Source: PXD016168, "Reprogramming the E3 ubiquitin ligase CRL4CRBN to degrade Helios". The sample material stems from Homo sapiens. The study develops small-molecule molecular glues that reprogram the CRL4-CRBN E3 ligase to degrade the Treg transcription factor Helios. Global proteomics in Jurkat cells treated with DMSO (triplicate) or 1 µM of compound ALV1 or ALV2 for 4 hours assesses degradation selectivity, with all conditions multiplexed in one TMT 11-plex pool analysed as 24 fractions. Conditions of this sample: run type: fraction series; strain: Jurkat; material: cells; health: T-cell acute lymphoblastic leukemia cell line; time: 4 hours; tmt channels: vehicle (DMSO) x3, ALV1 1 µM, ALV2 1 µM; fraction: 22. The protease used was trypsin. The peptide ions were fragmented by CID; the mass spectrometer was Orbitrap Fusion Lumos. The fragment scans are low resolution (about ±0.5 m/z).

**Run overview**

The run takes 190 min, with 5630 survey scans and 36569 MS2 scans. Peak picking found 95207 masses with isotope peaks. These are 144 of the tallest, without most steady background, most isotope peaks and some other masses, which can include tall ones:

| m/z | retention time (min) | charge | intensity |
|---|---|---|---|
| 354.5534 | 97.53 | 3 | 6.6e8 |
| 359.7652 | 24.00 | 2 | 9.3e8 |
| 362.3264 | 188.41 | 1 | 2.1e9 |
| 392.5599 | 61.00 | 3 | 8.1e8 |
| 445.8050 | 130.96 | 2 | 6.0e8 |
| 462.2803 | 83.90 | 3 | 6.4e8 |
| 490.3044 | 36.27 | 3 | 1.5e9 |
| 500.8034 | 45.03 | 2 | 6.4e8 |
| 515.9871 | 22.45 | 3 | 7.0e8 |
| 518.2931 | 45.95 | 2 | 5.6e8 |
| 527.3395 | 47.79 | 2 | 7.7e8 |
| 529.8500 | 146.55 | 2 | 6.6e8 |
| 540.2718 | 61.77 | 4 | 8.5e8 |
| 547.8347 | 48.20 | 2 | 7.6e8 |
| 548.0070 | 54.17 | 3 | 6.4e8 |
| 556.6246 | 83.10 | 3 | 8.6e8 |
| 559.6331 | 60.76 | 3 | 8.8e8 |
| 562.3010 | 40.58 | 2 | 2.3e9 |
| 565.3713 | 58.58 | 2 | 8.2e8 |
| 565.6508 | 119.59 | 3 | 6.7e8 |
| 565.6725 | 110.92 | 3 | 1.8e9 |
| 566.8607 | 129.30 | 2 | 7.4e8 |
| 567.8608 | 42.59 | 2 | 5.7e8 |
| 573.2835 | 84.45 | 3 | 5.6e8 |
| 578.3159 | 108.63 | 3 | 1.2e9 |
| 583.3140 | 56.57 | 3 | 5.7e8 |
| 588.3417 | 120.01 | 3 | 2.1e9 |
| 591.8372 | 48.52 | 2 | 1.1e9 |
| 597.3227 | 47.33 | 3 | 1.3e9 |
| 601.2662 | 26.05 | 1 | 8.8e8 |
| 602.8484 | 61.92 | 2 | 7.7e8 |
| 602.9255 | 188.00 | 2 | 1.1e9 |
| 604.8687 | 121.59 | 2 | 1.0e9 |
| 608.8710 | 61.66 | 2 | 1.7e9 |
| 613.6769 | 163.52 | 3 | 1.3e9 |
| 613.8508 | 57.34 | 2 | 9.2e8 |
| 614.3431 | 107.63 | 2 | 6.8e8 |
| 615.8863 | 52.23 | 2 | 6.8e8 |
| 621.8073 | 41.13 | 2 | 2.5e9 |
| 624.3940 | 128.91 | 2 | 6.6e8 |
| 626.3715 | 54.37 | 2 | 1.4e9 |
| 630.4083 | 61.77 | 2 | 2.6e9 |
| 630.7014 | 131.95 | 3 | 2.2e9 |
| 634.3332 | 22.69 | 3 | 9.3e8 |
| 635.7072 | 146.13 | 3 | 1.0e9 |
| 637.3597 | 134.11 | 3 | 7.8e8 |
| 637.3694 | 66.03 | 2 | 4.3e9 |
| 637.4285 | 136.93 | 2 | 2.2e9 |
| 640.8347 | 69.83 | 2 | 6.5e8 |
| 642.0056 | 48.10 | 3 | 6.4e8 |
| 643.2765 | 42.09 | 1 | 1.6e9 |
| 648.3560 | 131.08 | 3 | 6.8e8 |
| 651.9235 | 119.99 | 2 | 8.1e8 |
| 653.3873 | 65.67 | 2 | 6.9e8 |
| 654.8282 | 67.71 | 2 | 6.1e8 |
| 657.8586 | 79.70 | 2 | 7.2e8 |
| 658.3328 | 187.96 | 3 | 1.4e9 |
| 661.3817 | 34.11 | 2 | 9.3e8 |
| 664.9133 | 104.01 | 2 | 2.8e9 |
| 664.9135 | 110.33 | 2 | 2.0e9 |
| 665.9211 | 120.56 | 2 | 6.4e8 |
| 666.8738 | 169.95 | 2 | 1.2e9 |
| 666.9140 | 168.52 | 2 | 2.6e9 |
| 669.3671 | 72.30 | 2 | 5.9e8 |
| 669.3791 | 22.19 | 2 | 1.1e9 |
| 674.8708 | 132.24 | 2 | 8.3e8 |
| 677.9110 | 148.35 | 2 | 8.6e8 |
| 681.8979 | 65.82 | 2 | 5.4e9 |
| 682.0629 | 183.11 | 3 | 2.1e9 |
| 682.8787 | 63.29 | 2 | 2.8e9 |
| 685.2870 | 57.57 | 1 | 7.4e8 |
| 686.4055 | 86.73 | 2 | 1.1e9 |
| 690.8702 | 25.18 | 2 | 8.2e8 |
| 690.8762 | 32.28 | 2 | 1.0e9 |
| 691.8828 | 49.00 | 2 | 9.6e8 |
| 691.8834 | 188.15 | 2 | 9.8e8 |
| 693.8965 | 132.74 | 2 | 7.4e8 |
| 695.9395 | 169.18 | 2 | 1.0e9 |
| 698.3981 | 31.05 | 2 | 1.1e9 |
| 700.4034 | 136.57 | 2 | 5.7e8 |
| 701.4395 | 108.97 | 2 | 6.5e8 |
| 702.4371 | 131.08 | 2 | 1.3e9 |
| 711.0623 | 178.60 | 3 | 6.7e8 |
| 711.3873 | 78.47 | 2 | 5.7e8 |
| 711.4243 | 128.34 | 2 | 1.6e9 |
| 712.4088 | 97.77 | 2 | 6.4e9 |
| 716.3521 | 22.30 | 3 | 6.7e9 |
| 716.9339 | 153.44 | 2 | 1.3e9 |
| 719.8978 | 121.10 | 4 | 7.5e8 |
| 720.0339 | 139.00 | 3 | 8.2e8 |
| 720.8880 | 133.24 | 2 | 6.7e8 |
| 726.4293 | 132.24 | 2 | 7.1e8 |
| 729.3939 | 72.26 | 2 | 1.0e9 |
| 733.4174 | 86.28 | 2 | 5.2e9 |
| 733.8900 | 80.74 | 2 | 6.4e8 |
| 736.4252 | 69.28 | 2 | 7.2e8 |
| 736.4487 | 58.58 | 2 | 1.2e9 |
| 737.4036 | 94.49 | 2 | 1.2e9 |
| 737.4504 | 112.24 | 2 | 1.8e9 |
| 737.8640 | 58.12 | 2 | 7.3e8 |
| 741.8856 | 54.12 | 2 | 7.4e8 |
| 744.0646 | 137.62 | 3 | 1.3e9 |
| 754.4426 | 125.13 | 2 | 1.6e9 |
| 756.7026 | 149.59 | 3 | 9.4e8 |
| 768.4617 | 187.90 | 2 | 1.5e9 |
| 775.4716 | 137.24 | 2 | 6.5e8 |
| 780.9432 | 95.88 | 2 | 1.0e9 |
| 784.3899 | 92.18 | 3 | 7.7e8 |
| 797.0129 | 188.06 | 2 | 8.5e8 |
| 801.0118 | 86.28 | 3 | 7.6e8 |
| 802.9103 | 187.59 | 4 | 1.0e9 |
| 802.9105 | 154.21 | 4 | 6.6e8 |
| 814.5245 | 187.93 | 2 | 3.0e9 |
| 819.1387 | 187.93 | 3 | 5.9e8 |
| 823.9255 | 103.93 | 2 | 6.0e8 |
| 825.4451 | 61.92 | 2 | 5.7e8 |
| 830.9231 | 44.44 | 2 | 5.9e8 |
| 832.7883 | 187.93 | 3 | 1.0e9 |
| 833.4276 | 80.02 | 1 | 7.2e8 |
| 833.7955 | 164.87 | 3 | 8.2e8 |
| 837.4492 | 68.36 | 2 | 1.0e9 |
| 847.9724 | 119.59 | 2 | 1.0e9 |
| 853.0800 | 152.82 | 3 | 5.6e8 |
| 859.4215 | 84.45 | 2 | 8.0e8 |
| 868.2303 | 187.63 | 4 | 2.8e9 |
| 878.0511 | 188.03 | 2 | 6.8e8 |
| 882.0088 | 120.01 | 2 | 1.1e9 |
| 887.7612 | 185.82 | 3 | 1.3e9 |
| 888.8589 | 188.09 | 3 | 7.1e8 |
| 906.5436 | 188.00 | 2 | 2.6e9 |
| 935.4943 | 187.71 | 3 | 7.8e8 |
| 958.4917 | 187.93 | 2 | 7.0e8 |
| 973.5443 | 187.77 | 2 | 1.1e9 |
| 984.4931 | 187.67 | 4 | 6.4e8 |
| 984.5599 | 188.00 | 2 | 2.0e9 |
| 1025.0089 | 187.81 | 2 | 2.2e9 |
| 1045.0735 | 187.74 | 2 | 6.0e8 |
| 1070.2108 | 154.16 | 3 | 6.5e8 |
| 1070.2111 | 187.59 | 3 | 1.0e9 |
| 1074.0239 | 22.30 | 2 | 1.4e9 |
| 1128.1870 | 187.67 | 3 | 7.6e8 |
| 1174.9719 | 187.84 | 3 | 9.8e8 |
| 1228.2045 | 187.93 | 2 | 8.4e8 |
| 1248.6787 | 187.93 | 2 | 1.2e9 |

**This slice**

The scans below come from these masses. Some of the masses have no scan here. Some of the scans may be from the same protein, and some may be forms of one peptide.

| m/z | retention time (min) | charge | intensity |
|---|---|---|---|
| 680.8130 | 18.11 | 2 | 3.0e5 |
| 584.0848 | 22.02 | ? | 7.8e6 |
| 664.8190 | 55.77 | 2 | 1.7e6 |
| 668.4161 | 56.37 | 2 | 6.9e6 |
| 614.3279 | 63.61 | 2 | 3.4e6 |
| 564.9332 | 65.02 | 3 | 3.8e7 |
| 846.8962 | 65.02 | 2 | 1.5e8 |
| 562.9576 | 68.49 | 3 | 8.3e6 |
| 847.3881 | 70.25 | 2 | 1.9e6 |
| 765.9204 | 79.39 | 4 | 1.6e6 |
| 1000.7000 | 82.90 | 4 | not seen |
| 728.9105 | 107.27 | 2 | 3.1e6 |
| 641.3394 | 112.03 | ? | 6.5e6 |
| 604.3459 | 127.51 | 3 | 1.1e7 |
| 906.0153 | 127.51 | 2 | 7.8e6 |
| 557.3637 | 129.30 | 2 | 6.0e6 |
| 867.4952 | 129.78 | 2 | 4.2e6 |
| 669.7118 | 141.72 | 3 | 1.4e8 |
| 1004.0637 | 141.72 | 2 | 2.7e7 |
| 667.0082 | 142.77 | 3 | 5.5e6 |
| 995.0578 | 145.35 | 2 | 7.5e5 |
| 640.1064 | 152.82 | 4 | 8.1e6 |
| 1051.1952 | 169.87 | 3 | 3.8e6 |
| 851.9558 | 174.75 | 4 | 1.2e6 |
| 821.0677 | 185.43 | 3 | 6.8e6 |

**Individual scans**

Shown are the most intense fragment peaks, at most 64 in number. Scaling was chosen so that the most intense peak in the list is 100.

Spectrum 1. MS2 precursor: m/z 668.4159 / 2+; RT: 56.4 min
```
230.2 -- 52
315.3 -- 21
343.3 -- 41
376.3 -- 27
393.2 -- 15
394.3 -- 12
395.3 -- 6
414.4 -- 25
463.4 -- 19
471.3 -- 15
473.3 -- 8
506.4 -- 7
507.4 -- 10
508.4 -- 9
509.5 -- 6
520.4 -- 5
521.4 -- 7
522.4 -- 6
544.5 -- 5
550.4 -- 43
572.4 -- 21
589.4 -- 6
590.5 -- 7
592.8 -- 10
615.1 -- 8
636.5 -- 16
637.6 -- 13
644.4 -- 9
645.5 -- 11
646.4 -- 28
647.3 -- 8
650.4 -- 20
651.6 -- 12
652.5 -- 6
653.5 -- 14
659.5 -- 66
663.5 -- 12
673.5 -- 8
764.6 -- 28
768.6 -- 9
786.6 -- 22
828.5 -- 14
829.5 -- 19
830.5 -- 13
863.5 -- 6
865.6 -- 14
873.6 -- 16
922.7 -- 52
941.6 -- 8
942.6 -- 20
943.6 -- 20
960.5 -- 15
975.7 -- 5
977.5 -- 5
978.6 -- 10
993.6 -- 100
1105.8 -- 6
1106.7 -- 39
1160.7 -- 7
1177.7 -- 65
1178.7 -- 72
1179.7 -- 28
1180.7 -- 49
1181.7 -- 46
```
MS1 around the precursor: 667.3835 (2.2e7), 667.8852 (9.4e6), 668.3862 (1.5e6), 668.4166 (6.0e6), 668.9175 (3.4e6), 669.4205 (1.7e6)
Potential peptides:
* [TMT6plex]-IAGTTLSSK[TMT6plex] | 0.99
Protein: T-complex protein 1 subunit beta (CCT2, P78371)
Assigned peaks: a1+ = 315.3; b1+ = 343.3; y1+ = 376.3; b2+ = 414.4; y2+ = 463.4; b3+ = 471.3; a4+ = 544.5; y3+ = 550.4; b4+ = 572.4; y4-H2O+ or a5+ = 645.5; y4-NH3+ = 646.4; y4-NH3+ isotope = 647.3; precursor-H2O++ = 659.5; y4+ = 663.5; b5+ = 673.5; y5+ = 764.6; b6-H2O+ = 768.6; b6+ = 786.6; y6+ = 865.6; b7+ = 873.6; y7+ = 922.7; b8-H2O+ = 942.6; b8+ = 960.5; y8-H2O+ = 975.7; y8+ = 993.6

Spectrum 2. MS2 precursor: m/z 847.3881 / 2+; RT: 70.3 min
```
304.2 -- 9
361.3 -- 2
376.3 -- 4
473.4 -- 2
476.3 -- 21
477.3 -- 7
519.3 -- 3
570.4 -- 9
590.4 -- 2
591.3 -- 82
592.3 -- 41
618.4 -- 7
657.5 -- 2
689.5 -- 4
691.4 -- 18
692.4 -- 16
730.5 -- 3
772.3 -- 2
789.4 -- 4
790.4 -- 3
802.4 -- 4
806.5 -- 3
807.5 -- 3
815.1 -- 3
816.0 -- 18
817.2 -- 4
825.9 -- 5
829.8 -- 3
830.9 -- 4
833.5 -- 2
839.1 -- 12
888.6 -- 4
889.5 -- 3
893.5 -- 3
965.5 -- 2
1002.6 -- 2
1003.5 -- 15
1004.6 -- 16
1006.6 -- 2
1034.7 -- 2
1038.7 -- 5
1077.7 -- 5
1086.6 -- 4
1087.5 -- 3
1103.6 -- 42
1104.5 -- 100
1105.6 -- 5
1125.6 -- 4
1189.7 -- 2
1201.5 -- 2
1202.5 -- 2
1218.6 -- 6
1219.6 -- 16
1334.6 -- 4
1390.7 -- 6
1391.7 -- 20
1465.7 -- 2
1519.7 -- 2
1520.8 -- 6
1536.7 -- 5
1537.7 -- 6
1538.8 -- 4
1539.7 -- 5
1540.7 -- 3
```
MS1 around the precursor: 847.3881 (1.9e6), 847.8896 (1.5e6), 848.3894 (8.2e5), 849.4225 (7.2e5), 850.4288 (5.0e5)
Potential peptides:
* [TMT6plex]-MDDPTVN[Deamidated]WSNER | 0.95
Protein: Eukaryotic peptide chain release factor GTP-binding subunit ERF3A (GSPT1, P15170)
Assigned peaks: y2+ = 304.2; b1+ = 361.3; b2+ = 476.3; b2+ isotope = 477.3; b3+ = 591.3; b3+ isotope = 592.3; y5+ = 691.4; b5+ = 789.4; y6+ = 806.5; b6+ = 888.6; b7+ = 1003.5; y8+ = 1006.6; y9-NH3+ = 1086.6; y9-NH3+ isotope = 1087.5; y9+ = 1103.6; b8+ = 1189.7; y10-NH3+ = 1201.5; y10-NH3+ isotope = 1202.5; y10+ = 1218.6; b10+ = 1390.7; b11+ = 1519.7

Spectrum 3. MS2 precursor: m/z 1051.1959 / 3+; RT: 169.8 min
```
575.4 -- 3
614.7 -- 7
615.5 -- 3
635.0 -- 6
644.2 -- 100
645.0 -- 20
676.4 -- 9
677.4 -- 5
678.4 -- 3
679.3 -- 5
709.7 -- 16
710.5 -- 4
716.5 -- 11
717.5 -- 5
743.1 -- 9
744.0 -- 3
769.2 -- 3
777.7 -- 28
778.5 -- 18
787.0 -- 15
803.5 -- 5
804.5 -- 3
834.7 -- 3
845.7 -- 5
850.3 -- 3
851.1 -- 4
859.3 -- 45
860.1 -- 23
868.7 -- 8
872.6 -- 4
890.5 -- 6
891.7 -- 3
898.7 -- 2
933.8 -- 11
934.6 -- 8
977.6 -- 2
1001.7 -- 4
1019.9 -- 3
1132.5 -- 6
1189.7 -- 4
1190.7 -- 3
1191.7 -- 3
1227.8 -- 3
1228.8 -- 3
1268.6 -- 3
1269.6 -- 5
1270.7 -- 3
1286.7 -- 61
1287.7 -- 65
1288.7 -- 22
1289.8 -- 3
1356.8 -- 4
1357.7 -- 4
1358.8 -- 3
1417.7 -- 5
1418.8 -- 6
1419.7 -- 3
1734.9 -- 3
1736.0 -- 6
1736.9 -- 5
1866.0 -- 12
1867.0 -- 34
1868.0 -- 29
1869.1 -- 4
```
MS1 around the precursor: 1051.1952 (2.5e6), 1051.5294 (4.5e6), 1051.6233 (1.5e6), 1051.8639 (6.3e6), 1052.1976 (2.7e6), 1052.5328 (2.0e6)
Potential peptides:
* [TMT6plex]-TLMTPVQNLEQSYMPPDSSSPENK[TMT6plex] | 0.99
Protein: Interleukin-1 receptor-associated kinase 4 (IRAK4, Q9NWZ3)
Assigned peaks: b3+ = 575.4; y10++ = 644.2; b4+ = 676.4; b4+ isotope = 677.4; y11++ = 709.7; y4+ = 716.5; y4+ isotope = 717.5; b11++ = 743.1; b12-H2O++ = 777.7; y5+ = 803.5; b13-H2O++ = 859.3; b6+ = 872.6; y6+ = 890.5; y6+ isotope = 891.7; b14++ = 933.8; y7+ = 977.6; y9+ = 1189.7; y9+ isotope = 1190.7; b9+ = 1227.8; y10-H2O+ = 1268.6; y10+ = 1286.7; b10+ = 1356.8; b10+ isotope = 1357.7; y11+ = 1417.7; y11+ isotope = 1418.8; b13+ = 1734.9; b14+ = 1866.0

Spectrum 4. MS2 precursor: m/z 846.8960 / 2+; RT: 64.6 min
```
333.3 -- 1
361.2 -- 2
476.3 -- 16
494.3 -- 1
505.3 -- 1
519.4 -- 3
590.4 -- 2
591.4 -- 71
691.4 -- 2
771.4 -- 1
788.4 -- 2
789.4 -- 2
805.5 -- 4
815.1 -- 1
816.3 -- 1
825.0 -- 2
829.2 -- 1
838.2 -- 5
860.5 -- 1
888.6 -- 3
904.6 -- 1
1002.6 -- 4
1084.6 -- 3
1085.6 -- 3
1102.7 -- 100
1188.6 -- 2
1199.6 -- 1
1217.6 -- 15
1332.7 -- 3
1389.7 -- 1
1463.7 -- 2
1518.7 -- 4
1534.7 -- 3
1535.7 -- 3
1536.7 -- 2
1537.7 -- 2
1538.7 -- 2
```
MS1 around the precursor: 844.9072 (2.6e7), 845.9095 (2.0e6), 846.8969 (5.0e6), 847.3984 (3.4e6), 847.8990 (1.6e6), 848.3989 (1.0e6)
Against scan 2, the neutral mass is about 0.98 Da lighter. The peaks in common include that scan's b1+, b2+, b3+, b5+, b6+ and y5+.
Potential peptides:
* [TMT6plex]-MDDPTVNWSNER | 0.99
Protein: Eukaryotic peptide chain release factor GTP-binding subunit ERF3A (GSPT1, P15170)
Assigned peaks: a1+ = 333.3; b1+ = 361.2; b2+ = 476.3; y4+ = 505.3; b3+ = 591.4; y5+ = 691.4; b5-H2O+ = 771.4; b5+ = 789.4; y6+ = 805.5; precursor-H2O++ = 838.2; b6+ = 888.6; b7+ = 1002.6; y9-H2O+ = 1084.6; y9-NH3+ = 1085.6; y9+ = 1102.7; b8+ = 1188.6; y10-H2O+ = 1199.6; y10+ = 1217.6; y11+ = 1332.7; b10+ = 1389.7; b11+ = 1518.7

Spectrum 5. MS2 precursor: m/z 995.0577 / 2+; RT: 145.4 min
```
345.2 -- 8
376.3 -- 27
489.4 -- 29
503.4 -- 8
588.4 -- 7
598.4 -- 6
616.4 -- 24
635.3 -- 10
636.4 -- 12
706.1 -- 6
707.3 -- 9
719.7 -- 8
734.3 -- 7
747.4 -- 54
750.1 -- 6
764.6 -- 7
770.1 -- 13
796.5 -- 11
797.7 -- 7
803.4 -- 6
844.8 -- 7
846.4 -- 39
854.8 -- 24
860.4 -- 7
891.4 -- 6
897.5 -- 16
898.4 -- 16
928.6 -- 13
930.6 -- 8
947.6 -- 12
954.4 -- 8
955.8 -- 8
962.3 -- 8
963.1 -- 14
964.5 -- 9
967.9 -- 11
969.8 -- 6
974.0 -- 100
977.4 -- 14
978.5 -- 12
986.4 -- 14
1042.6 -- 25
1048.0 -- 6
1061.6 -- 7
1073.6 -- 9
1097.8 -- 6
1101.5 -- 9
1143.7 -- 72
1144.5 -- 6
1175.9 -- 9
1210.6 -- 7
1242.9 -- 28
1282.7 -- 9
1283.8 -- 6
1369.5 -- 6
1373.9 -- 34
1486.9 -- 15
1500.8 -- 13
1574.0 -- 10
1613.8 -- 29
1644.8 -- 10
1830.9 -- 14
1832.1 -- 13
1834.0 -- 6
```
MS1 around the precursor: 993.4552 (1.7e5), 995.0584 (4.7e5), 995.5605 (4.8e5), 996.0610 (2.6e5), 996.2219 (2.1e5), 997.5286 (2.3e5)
Potential peptides:
* [TMT6plex]-DASLMVTNDGAT[Dehydrated]ILK[TMT6plex] | 0.65
* [TMT6plex]-DASLMVTND[Dehydrated]GATILK[TMT6plex] | 0.20
* something else | 0.15
Protein: T-complex protein 1 subunit beta (CCT2, P78371)
Assigned peaks, taking the likeliest candidate: b1+ = 345.2; y1+ = 376.3; y2+ = 489.4; b3+ = 503.4; a4+ = 588.4; b4-H2O+ = 598.4; b4+ = 616.4; b5+ = 747.4; y6-NH3+ = 796.5; b6+ = 846.4; y7+ = 928.6; b7+ = 947.6; y8+ = 1042.6; b8+ = 1061.6; y9+ = 1143.7; y9+ isotope = 1144.5; y10+ = 1242.9; y11+ = 1373.9; y12+ = 1486.9; b13+ = 1500.8; y13+ = 1574.0; b14+ = 1613.8; y14+ = 1644.8

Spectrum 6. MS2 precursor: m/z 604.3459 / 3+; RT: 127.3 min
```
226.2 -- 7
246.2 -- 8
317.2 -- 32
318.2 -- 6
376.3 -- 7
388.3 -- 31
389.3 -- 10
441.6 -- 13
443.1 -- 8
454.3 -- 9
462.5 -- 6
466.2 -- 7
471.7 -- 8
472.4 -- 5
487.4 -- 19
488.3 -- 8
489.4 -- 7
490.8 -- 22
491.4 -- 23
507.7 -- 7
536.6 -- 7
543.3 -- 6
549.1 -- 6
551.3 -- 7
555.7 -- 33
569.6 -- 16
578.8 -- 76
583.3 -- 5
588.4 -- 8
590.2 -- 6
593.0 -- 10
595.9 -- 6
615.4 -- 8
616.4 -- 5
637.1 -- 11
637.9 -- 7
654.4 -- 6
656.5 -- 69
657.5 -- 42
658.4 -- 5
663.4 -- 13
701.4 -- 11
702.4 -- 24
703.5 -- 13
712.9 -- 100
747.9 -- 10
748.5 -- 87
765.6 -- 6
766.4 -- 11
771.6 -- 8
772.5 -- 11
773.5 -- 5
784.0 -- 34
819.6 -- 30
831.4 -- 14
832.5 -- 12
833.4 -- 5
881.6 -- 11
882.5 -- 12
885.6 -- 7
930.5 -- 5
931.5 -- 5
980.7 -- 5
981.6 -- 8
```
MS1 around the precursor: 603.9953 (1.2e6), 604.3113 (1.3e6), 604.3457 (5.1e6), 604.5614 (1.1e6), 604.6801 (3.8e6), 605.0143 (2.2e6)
Potential peptides:
* [TMT6plex]-LEALPQVESQVAAAR | 0.99
Protein: Lysine-specific demethylase 5A (KDM5A, P29375)
Assigned peaks: y2+ = 246.2; y3+ = 317.2; y4+ = 388.3; y4+ isotope = 389.3; b2-H2O+ = 454.3; b2+ = 472.4; y5+ = 487.4; y5+ isotope = 488.3; b7++ = 490.8; b3+ = 543.3; b8++ = 555.7; y11++ = 578.8; y6+ = 615.4; b4+ = 656.5; y7+ = 702.4; y7+ isotope = 703.5; b11++ = 712.9; b12++ = 747.9; y8+ = 831.4; b6+ = 881.6; y9+ = 930.5; b7+ = 980.7

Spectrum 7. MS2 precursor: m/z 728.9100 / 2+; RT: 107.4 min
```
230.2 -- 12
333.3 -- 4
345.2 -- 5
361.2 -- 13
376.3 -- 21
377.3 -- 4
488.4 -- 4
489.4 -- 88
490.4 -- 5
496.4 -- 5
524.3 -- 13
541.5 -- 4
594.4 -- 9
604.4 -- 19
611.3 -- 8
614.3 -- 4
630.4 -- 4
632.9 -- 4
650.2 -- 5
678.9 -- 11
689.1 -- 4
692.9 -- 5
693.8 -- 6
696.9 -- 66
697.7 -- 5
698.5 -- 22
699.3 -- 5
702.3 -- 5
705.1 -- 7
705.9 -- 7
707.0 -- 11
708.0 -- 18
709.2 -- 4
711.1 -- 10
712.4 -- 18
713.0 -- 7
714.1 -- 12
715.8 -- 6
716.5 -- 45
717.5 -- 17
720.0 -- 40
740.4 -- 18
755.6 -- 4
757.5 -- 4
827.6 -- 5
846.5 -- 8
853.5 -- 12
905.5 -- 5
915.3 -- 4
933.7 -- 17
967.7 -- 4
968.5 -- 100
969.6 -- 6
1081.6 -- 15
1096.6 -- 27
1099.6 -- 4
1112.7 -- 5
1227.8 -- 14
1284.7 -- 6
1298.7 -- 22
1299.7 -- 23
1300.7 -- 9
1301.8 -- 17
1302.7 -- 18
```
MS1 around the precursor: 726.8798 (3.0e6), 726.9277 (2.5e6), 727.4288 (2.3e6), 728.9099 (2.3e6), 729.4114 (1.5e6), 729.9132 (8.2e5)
Potential peptides:
* [TMT6plex]-MYSEIDIK[TMT6plex] | 0.99
Protein: 116 kDa U5 small nuclear ribonucleoprotein component (EFTUD2, Q15029)
Assigned peaks: a1+ = 333.3; b1+ = 361.2; y1+ = 376.3; y1+ isotope = 377.3; y2+ = 489.4; y2+ isotope = 490.4; a2+ = 496.4; b2+ = 524.3; y3+ = 604.4; b3+ = 611.3; a4+ = 712.4; y4+ = 717.5; precursor-H2O++ = 720.0; b4+ = 740.4; y5+ = 846.5; b5+ = 853.5; y6+ = 933.7; b6+ = 968.5; b6+ isotope = 969.6; b7+ = 1081.6; y7+ = 1096.6

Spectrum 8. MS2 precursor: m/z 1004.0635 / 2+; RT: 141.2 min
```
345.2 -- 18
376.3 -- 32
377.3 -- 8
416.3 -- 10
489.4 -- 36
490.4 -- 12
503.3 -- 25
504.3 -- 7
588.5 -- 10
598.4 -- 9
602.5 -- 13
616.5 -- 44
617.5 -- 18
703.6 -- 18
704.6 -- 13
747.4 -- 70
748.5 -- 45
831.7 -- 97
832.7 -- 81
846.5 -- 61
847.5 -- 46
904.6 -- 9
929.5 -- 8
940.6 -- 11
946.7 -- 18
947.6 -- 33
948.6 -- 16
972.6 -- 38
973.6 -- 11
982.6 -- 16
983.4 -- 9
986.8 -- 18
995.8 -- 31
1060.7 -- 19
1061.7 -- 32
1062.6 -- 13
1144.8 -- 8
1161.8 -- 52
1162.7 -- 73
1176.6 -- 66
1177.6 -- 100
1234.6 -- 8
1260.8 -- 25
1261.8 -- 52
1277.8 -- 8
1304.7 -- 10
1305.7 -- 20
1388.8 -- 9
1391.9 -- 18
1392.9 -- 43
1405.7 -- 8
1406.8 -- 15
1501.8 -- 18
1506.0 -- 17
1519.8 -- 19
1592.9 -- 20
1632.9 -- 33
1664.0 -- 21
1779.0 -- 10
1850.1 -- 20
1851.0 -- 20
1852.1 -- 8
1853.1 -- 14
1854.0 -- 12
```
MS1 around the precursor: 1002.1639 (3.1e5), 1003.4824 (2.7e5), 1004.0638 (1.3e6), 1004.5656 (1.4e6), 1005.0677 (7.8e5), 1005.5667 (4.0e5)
Potential peptides:
* [TMT6plex]-DASLMVTNDGATILK[TMT6plex] | 0.99
Protein: T-complex protein 1 subunit beta (CCT2, P78371)
Assigned peaks: b1+ = 345.2; y1+ = 376.3; y1+ isotope = 377.3; b2+ = 416.3; y2+ = 489.4; y2+ isotope = 490.4; b3+ = 503.3; b3+ isotope = 504.3; a4+ = 588.5; b4-H2O+ = 598.4; y3+ = 602.5; b4+ = 616.5; b4+ isotope = 617.5; y4+ = 703.6; b5+ = 747.4; y6+ = 831.7; b6+ = 846.5; b7-H2O+ = 929.5; y7+ = 946.7; b7+ = 947.6; b7+ isotope = 948.6; y8+ = 1060.7; b8+ = 1061.7; b8+ isotope = 1062.6; y9-NH3+ = 1144.8; y9+ = 1161.8; b9+ = 1176.6; y10+ = 1260.8; b11+ = 1304.7; b12-NH3+ = 1388.8; y11+ = 1391.9; b12+ = 1405.7; b13-NH3+ = 1501.8

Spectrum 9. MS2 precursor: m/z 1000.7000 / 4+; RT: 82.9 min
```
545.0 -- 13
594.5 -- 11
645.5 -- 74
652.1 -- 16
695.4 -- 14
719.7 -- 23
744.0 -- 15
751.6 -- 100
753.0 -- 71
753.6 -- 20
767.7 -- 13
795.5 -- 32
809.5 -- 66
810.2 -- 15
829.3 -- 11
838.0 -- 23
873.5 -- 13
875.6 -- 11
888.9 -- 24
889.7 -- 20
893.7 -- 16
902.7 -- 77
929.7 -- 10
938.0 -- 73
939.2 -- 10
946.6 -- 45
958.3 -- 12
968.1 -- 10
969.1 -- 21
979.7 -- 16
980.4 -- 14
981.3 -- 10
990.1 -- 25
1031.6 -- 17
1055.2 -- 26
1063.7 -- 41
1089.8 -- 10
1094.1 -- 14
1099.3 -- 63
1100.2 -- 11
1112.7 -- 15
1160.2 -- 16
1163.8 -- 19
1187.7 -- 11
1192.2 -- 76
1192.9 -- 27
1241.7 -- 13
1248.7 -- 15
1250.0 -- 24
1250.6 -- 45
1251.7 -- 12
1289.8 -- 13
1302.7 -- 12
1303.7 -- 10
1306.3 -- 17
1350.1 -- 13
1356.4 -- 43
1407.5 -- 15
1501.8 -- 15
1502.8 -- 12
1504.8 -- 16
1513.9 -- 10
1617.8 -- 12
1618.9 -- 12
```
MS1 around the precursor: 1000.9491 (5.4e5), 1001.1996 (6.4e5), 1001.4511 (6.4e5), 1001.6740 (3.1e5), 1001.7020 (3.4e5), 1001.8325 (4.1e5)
Potential peptides:
* [TMT6plex]-IEHTYTGGVDSDLGEAM[Oxidation]SDC[Carbamidomethyl]DPDGPLM[Oxidation]C[Carbamidomethyl]HTTK[TMT6plex] | 0.99
Protein: 116 kDa U5 small nuclear ribonucleoprotein component (EFTUD2, Q15029)
Assigned peaks: b8++ = 545.0; b9++ = 594.5; y9++ = 645.5; b10++ = 652.1; b11++ = 695.4; y11++ = 751.6; b12++ = 753.0; b13++ = 809.5; b14++ = 838.0; b5+ = 873.5; y5+ = 875.6; y13++ = 888.9; b15++ = 902.7; b16++ = 938.0; y14++ = 946.6; y15++ = 990.1; b7+ = 1031.6; b18++ = 1055.2; y16++ = 1063.7; y17++ = 1099.3; b19++ = 1112.7; y18++ = 1163.8; b9+ = 1187.7; y19++ = 1192.2; b20++ = 1192.9; y20++ = 1248.7; b21++ = 1250.0; y9+ or b22-H2O++ = 1289.8; b10+ = 1302.7; b10+ isotope = 1303.7; y21++ = 1306.3; b23++ = 1356.4; y23++ = 1407.5; y11+ = 1501.8; y11+ isotope = 1502.8; b12+ = 1504.8; y26++ = 1513.9; b13+ = 1617.8; b13+ isotope = 1618.9

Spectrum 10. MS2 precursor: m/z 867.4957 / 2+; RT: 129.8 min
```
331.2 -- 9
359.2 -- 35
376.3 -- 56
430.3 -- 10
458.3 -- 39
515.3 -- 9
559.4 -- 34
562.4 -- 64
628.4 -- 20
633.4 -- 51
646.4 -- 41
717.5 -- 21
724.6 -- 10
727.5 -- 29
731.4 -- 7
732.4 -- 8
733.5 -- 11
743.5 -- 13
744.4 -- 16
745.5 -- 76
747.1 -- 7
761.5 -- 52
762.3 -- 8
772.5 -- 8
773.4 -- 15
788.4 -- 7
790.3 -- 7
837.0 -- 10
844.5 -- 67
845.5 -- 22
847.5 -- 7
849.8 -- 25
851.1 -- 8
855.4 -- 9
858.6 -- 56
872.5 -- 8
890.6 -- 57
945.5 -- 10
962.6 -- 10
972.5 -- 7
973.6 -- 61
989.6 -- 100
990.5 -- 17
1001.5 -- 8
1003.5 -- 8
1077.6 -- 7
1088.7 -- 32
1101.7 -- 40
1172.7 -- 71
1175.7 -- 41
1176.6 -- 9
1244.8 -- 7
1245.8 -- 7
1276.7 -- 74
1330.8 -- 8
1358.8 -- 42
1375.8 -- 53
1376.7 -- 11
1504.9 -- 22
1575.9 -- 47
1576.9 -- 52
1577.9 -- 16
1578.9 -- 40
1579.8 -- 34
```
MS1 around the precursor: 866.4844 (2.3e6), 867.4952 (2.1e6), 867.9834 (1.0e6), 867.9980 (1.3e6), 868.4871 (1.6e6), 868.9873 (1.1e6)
Potential peptides:
* [TMT6plex]-EVTSVVEQAWK[TMT6plex] | 0.99
Protein: Sacsin (SACS, Q9NZJ4)
Assigned peaks: a1+ = 331.2; b1+ = 359.2; y1+ = 376.3; a2+ = 430.3; b2+ = 458.3; b3+ = 559.4; y2+ = 562.4; b4-H2O+ = 628.4; y3+ = 633.4; b4+ = 646.4; a5+ = 717.5; b5-H2O+ = 727.5; y4-H2O+ = 743.5; y4-NH3+ = 744.4; b5+ = 745.5; y4+ = 761.5; b6+ = 844.5; b6+ isotope = 845.5; precursor-H2O++ = 858.6; y5-H2O+ = 872.5; y5+ = 890.6; a7+ = 945.5; y6-NH3+ = 972.5; b7+ = 973.6; y6+ = 989.6; y6+ isotope = 990.5; y7+ = 1088.7; b8+ = 1101.7; b9+ = 1172.7; y8+ = 1175.7; y8+ isotope = 1176.6; y9+ = 1276.7; a10+ = 1330.8; b10+ = 1358.8; y10+ = 1375.8; y10+ isotope = 1376.7

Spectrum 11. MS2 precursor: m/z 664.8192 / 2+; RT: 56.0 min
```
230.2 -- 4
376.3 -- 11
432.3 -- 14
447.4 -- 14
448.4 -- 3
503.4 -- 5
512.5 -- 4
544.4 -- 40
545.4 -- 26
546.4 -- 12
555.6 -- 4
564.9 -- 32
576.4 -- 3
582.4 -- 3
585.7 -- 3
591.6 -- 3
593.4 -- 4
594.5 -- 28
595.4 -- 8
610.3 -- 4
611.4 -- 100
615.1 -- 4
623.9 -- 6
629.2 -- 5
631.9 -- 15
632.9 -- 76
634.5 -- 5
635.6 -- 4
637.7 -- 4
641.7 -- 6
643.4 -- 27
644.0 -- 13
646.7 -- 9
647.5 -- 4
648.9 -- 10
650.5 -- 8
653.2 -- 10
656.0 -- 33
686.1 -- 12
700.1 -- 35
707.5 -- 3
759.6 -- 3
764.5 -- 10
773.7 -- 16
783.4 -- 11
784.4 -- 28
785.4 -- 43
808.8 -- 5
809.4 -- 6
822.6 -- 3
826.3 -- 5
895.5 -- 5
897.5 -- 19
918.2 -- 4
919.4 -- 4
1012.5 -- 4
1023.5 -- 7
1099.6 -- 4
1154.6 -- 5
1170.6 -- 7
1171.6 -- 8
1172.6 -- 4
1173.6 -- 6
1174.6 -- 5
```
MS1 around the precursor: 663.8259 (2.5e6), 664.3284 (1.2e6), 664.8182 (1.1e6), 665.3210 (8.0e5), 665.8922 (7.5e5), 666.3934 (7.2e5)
Potential peptides:
* [TMT6plex]-SDAFNMQMR | 0.99
Protein: Lysine-specific demethylase 5A (KDM5A, P29375)
Assigned peaks: b2+ = 432.3; b3+ = 503.4; b4+ = 650.5; precursor-H2O++ = 656.0; b5+ = 764.5; y6-NH3+ = 809.4; b6+ = 895.5; y7+ = 897.5; y8+ = 1012.5; b7+ = 1023.5; b8+ = 1154.6

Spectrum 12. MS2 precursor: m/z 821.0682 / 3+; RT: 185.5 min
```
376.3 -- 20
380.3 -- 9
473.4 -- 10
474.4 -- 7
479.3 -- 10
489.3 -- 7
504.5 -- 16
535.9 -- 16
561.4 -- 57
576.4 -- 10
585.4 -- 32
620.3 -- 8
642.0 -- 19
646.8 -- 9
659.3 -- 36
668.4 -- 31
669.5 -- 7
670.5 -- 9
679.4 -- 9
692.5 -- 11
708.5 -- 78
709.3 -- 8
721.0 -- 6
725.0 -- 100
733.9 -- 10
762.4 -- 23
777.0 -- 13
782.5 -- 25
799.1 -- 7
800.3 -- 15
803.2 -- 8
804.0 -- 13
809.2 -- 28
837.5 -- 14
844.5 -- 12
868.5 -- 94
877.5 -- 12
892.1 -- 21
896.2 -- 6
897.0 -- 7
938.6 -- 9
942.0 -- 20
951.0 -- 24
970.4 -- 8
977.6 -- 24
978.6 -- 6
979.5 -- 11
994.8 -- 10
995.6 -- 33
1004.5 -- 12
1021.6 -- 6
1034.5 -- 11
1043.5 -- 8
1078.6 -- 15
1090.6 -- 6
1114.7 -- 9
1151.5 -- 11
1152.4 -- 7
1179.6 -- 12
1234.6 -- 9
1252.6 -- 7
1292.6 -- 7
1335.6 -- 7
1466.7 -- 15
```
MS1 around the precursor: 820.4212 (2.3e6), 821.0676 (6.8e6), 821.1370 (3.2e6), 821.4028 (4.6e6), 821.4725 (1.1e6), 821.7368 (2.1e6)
Potential peptides:
* [TMT6plex]-Y[Phospho]ASNVC[Carbamidomethyl]FTTLGTEFGQK[TMT6plex] | 0.70
* [TMT6plex]-YAS[Phospho]NVC[Carbamidomethyl]FTTLGTEFGQK[TMT6plex] | 0.25
Protein: Sacsin (SACS, Q9NZJ4)
Assigned peaks, taking the likeliest candidate: y1+ = 376.3; y2+ = 504.5; y3+ = 561.4; b7++ = 576.4; b9-H2O++ = 668.4; y4+ = 708.5; y4+ isotope = 709.3; b10-H2O++ = 725.0; b10++ = 733.9; b11++ = 762.4; b12-H2O++ = 804.0; y5+ = 837.5; b5+ = 844.5; b13-H2O++ = 868.5; b13++ = 877.5; y6+ = 938.6; b14-H2O++ = 942.0; b14++ = 951.0; b15-H2O++ = 970.4; y7-H2O+ = 977.6; b15++ = 979.5; y7+ = 995.6; b6+ = 1004.5; b16-H2O++ = 1034.5; b16++ = 1043.5; y8-H2O+ = 1090.6; b7+ = 1151.5; b7+ isotope = 1152.4; b8+ = 1252.6; b9-H2O+ = 1335.6; b10+ = 1466.7

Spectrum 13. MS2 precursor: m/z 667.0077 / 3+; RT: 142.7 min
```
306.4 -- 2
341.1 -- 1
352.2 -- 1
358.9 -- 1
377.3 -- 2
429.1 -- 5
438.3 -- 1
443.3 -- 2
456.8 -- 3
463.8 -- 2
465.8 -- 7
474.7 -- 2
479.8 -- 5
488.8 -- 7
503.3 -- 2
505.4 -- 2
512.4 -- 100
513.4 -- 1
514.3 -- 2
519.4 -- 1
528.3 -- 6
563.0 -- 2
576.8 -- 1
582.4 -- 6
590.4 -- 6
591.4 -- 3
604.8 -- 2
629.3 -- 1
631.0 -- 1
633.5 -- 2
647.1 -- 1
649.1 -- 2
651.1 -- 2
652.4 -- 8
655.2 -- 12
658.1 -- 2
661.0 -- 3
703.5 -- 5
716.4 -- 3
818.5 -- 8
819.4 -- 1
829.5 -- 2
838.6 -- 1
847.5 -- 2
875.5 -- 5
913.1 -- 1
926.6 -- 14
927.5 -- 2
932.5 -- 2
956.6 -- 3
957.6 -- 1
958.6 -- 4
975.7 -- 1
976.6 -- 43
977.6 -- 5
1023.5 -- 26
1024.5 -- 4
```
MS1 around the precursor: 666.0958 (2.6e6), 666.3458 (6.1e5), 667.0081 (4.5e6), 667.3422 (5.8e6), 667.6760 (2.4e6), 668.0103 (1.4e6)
Potential peptides:
* [TMT6plex]-LSC[Carbamidomethyl]LDGTPPLSWHMR | 0.99
Protein: Interleukin-1 receptor-associated kinase 4 (IRAK4, Q9NWZ3)
Assigned peaks: y3+ = 443.3; y7++ = 463.8; b7-H2O++ = 479.8; b7++ = 488.8; y8++ = 512.4; b8-H2O++ = 528.3; y10-H2O++ = 582.4; b3+ = 590.4; y11++ = 649.1; b4+ = 703.5; y5+ = 716.4; b5+ = 818.5; b5+ isotope = 819.4; y6+ = 829.5; b6+ = 875.5; y7+ = 926.6; y7+ isotope = 927.5; b7-H2O+ = 958.6; b7+ = 976.6; b7+ isotope = 977.6; y8+ = 1023.5; y8+ isotope = 1024.5

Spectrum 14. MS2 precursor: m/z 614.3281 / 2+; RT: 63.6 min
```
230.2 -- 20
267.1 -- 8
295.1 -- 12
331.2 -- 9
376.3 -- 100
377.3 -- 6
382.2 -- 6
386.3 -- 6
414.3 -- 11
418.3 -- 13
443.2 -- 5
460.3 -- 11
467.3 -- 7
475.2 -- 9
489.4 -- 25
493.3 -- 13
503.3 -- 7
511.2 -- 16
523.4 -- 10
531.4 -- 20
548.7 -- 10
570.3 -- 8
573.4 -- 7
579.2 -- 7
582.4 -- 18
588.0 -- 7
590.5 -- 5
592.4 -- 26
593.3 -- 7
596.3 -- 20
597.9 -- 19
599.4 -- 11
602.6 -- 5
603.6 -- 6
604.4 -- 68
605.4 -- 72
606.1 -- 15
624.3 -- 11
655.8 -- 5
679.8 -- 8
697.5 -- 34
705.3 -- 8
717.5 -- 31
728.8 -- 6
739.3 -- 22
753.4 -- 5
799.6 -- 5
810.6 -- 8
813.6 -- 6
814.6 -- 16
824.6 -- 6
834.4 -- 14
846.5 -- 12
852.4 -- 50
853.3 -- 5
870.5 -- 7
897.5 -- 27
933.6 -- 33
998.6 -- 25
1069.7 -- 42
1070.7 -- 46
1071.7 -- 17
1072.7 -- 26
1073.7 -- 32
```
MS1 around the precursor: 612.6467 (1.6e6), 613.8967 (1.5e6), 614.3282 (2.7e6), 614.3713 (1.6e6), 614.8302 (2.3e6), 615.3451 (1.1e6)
Relative to scan 7, the neutral mass is about 229.16 Da lighter. Recurring here: that scan's y1+, y2+, y3+, y4+, y5+ and y6+. Moved by the same mass: scan 7's b2+ to 295.1, b3+ to 382.2, b4+ to 511.2, b5+ to 624.3, b6+ to 739.3.
Potential peptides:
* MYSEIDIK[TMT6plex] | 0.99
Protein: 116 kDa U5 small nuclear ribonucleoprotein component (EFTUD2, Q15029)
Assigned peaks: a2+ = 267.1; b2+ = 295.1; y1+ = 376.3; y1+ isotope = 377.3; b3+ = 382.2; y6++ = 467.3; y2+ = 489.4; b4-H2O+ = 493.3; b4+ = 511.2; a5+ = 596.3; y3+ = 604.4; precursor-H2O++ = 605.4; b5+ = 624.3; y4+ = 717.5; b6+ = 739.3; b7-H2O+ = 834.4; y5+ = 846.5; b7+ = 852.4; b7+ isotope = 853.3; y6+ = 933.6

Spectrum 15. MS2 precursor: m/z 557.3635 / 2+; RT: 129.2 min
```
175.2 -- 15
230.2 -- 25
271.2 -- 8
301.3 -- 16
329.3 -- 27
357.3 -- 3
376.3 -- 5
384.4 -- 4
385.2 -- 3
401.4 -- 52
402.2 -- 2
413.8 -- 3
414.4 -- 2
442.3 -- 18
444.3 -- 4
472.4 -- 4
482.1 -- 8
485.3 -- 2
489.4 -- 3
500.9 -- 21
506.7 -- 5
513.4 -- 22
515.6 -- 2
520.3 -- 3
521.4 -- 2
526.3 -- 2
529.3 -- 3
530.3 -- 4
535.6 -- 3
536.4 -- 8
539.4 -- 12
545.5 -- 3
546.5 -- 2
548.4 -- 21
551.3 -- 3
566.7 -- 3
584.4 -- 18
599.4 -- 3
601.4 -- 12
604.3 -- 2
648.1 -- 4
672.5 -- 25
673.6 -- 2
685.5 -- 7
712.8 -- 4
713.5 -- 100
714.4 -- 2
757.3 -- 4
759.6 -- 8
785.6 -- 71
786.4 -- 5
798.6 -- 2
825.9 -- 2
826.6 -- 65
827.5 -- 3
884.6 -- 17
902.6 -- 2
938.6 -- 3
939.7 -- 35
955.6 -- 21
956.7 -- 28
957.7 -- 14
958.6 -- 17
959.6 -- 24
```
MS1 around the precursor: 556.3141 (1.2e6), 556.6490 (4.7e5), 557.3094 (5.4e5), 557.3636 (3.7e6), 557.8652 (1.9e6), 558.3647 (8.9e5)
Potential peptides:
* [TMT6plex]-VLAAELLR | 0.99
Protein: T-complex protein 1 subunit beta (CCT2, P78371)
Assigned peaks: y1+ = 175.2; y2-NH3+ = 271.2; a1+ = 301.3; b1+ = 329.3; y3+ = 401.4; y3+ isotope = 402.2; a2+ = 414.4; b2+ = 442.3; a3+ = 485.3; b3+ = 513.4; y4+ = 530.3; precursor-H2O++ = 548.4; b4+ = 584.4; y5+ = 601.4; y6+ = 672.5; y6+ isotope = 673.6; b5+ = 713.5; b5+ isotope = 714.4; y7+ = 785.6; y7+ isotope = 786.4; a6+ = 798.6; b6+ = 826.6; b6+ isotope = 827.5; b7+ = 939.7

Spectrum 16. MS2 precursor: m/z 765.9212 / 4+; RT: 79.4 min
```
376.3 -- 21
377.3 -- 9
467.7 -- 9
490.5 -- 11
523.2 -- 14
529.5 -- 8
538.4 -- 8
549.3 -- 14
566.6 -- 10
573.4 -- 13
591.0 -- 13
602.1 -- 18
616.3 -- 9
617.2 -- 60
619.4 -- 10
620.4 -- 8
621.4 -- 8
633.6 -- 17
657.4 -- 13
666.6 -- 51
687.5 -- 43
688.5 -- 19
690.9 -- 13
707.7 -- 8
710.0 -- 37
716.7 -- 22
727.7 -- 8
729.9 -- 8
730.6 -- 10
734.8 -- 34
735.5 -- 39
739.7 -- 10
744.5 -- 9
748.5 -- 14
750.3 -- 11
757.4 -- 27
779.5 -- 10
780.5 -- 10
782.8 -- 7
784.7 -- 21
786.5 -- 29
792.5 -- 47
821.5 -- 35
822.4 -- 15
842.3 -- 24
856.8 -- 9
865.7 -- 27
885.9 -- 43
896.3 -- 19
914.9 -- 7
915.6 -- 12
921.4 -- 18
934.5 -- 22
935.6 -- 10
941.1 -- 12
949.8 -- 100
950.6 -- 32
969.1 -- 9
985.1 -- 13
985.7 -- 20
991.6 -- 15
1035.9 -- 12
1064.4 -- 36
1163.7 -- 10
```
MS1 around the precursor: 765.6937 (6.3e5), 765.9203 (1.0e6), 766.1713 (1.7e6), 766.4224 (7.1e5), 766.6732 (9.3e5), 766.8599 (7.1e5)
Potential peptides:
* [TMT6plex]-FENSNIGTAGASDVHVTSK[TMT6plex]PVDK[TMT6plex] | 0.99
Protein: A-kinase anchor protein 13 (AKAP13, Q12802)
Assigned peaks: y1+ = 376.3; y6++ = 566.6; y12+++ = 591.0; y7++ = 617.2; y8++ = 666.6; y4+ = 687.5; y4+ isotope = 688.5; b4+ = 707.7; y17+++ = 710.0; y10++ = 784.7; b19+++ = 792.5; b5+ = 821.5; b5+ isotope = 822.4; y11++ = 842.3; b15++ = 865.7; y12++ = 885.9; b16++ = 914.9; y13++ = 921.4; b6+ = 934.5; b6+ isotope = 935.6; y14++ = 949.8; y15++ = 985.1; b7+ = 991.6; y16++ = 1035.9; y17++ = 1064.4; b9+ = 1163.7

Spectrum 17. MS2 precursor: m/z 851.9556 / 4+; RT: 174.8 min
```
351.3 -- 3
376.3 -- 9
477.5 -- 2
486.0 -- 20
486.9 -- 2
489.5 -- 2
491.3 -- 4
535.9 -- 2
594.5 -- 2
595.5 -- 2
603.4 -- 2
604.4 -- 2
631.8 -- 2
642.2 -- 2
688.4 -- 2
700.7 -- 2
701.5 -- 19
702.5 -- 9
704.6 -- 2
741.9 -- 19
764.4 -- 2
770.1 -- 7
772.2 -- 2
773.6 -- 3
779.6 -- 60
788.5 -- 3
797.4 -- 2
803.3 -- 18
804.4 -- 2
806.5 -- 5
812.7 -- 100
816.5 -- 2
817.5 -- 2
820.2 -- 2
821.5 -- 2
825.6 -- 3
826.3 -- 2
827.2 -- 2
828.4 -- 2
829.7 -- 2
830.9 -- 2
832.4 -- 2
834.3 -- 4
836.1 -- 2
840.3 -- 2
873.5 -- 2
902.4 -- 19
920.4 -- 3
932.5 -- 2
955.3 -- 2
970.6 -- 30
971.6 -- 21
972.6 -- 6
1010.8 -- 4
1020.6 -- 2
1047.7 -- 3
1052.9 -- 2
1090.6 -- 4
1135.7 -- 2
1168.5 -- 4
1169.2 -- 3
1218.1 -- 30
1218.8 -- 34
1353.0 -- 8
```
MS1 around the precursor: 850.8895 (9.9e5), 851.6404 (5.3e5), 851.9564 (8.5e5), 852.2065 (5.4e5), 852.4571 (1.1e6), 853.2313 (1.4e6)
Potential peptides:
* [TMT6plex]-THTQGQAFSLSVFHHWQIVPGDPLDK[TMT6plex] with an M+1 precursor | 0.95
Protein: 116 kDa U5 small nuclear ribonucleoprotein component (EFTUD2, Q15029)
Assigned peaks: y4++ = 351.3; y1+ = 376.3; y7++ = 486.0; y2+ = 491.3; y4+ = 701.5; y4+ isotope = 702.5; y5+ = 816.5; y6+ = 873.5; y7+ = 970.6; y7+ isotope = 971.6; b16++ = 1047.7; y16++ = 1052.9; b19++ = 1218.1

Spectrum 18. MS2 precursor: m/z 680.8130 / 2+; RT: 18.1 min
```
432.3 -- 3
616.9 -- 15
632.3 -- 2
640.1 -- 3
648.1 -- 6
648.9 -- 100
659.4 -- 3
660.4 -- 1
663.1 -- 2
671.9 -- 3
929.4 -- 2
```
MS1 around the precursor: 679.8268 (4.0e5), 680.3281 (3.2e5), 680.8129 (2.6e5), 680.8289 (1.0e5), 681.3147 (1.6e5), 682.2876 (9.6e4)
Potential peptides:
* [TMT6plex]-SDAFNM[Oxidation]QM[Oxidation]R | 0.60
* something else | 0.40
Protein: Lysine-specific demethylase 5A (KDM5A, P29375), if the peptide is right
Assigned peaks: b4-H2O+ = 632.3; precursor-H2O++ = 671.9

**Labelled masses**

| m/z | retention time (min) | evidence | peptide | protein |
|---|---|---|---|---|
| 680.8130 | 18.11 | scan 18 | [TMT6plex]-SDAFNM[Oxidation]QM[Oxidation]R (uncertain) | KDM5A, if the peptide is right |
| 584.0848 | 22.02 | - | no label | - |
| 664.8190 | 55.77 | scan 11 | [TMT6plex]-SDAFNMQMR | KDM5A |
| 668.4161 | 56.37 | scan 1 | [TMT6plex]-IAGTTLSSK[TMT6plex] | CCT2 |
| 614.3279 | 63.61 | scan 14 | MYSEIDIK[TMT6plex] | EFTUD2 |
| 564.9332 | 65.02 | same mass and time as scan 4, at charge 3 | [TMT6plex]-MDDPTVNWSNER | GSPT1 |
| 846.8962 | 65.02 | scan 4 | [TMT6plex]-MDDPTVNWSNER | GSPT1 |
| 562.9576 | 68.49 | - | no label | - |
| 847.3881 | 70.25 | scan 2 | [TMT6plex]-MDDPTVN[Deamidated]WSNER | GSPT1 |
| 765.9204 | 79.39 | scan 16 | [TMT6plex]-FENSNIGTAGASDVHVTSK[TMT6plex]PVDK[TMT6plex] | AKAP13 |
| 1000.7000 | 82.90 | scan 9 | [TMT6plex]-IEHTYTGGVDSDLGEAM[Oxidation]SDC[Carbamidomethyl]DPDGPLM[Oxidation]C[Carbamidomethyl]HTTK[TMT6plex] | EFTUD2 |
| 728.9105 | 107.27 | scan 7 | [TMT6plex]-MYSEIDIK[TMT6plex] | EFTUD2 |
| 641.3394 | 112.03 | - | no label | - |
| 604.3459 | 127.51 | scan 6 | [TMT6plex]-LEALPQVESQVAAAR | KDM5A |
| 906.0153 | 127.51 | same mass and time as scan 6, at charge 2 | [TMT6plex]-LEALPQVESQVAAAR | KDM5A |
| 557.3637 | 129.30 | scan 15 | [TMT6plex]-VLAAELLR | CCT2 |
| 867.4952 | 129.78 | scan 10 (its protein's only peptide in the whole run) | [TMT6plex]-EVTSVVEQAWK[TMT6plex] | SACS (rests on one peptide) |
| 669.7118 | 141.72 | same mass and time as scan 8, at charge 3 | [TMT6plex]-DASLMVTNDGATILK[TMT6plex] | CCT2 |
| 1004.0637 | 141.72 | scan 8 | [TMT6plex]-DASLMVTNDGATILK[TMT6plex] | CCT2 |
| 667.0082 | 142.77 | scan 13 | [TMT6plex]-LSC[Carbamidomethyl]LDGTPPLSWHMR | IRAK4 |
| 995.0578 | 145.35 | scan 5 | [TMT6plex]-DASLMVTNDGAT[Dehydrated]ILK[TMT6plex] (site uncertain) | CCT2 |
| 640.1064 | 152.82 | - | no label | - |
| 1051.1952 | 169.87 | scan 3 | [TMT6plex]-TLMTPVQNLEQSYMPPDSSSPENK[TMT6plex] | IRAK4 |
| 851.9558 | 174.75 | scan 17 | [TMT6plex]-THTQGQAFSLSVFHHWQIVPGDPLDK[TMT6plex] with an M+1 precursor | EFTUD2 |
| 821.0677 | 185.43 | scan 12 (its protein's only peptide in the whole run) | [TMT6plex]-Y[Phospho]ASNVC[Carbamidomethyl]FTTLGTEFGQK[TMT6plex] (site uncertain) | SACS (rests on one peptide) |

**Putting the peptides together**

- Scans 1, 5, 8 and 15: 3 peptides of T-complex protein 1 subunit beta (CCT2, P78371). These scans cover residues 58-72, 104-111 and 162-170 of its 535 residues.
- Scans 3 and 13: 2 peptides of Interleukin-1 receptor-associated kinase 4 (IRAK4, Q9NWZ3). These scans cover residues 133-156 and 274-288 of its 460 residues.
- Scans 6 and 11: 2 peptides of Lysine-specific demethylase 5A (KDM5A, P29375). These scans cover residues 272-280 and 1037-1051 of its 1690 residues. Scan 18 may belong here too.
- Scans 7, 9, 14 and 17: 3 peptides of 116 kDa U5 small nuclear ribonucleoprotein component (EFTUD2, Q15029). These scans cover residues 449-480, 647-654 and 889-914 of its 972 residues.
- Scans 10 and 12: 2 peptides of Sacsin (SACS, Q9NZJ4). These scans cover residues 2509-2525 and 4309-4319 of its 4579 residues.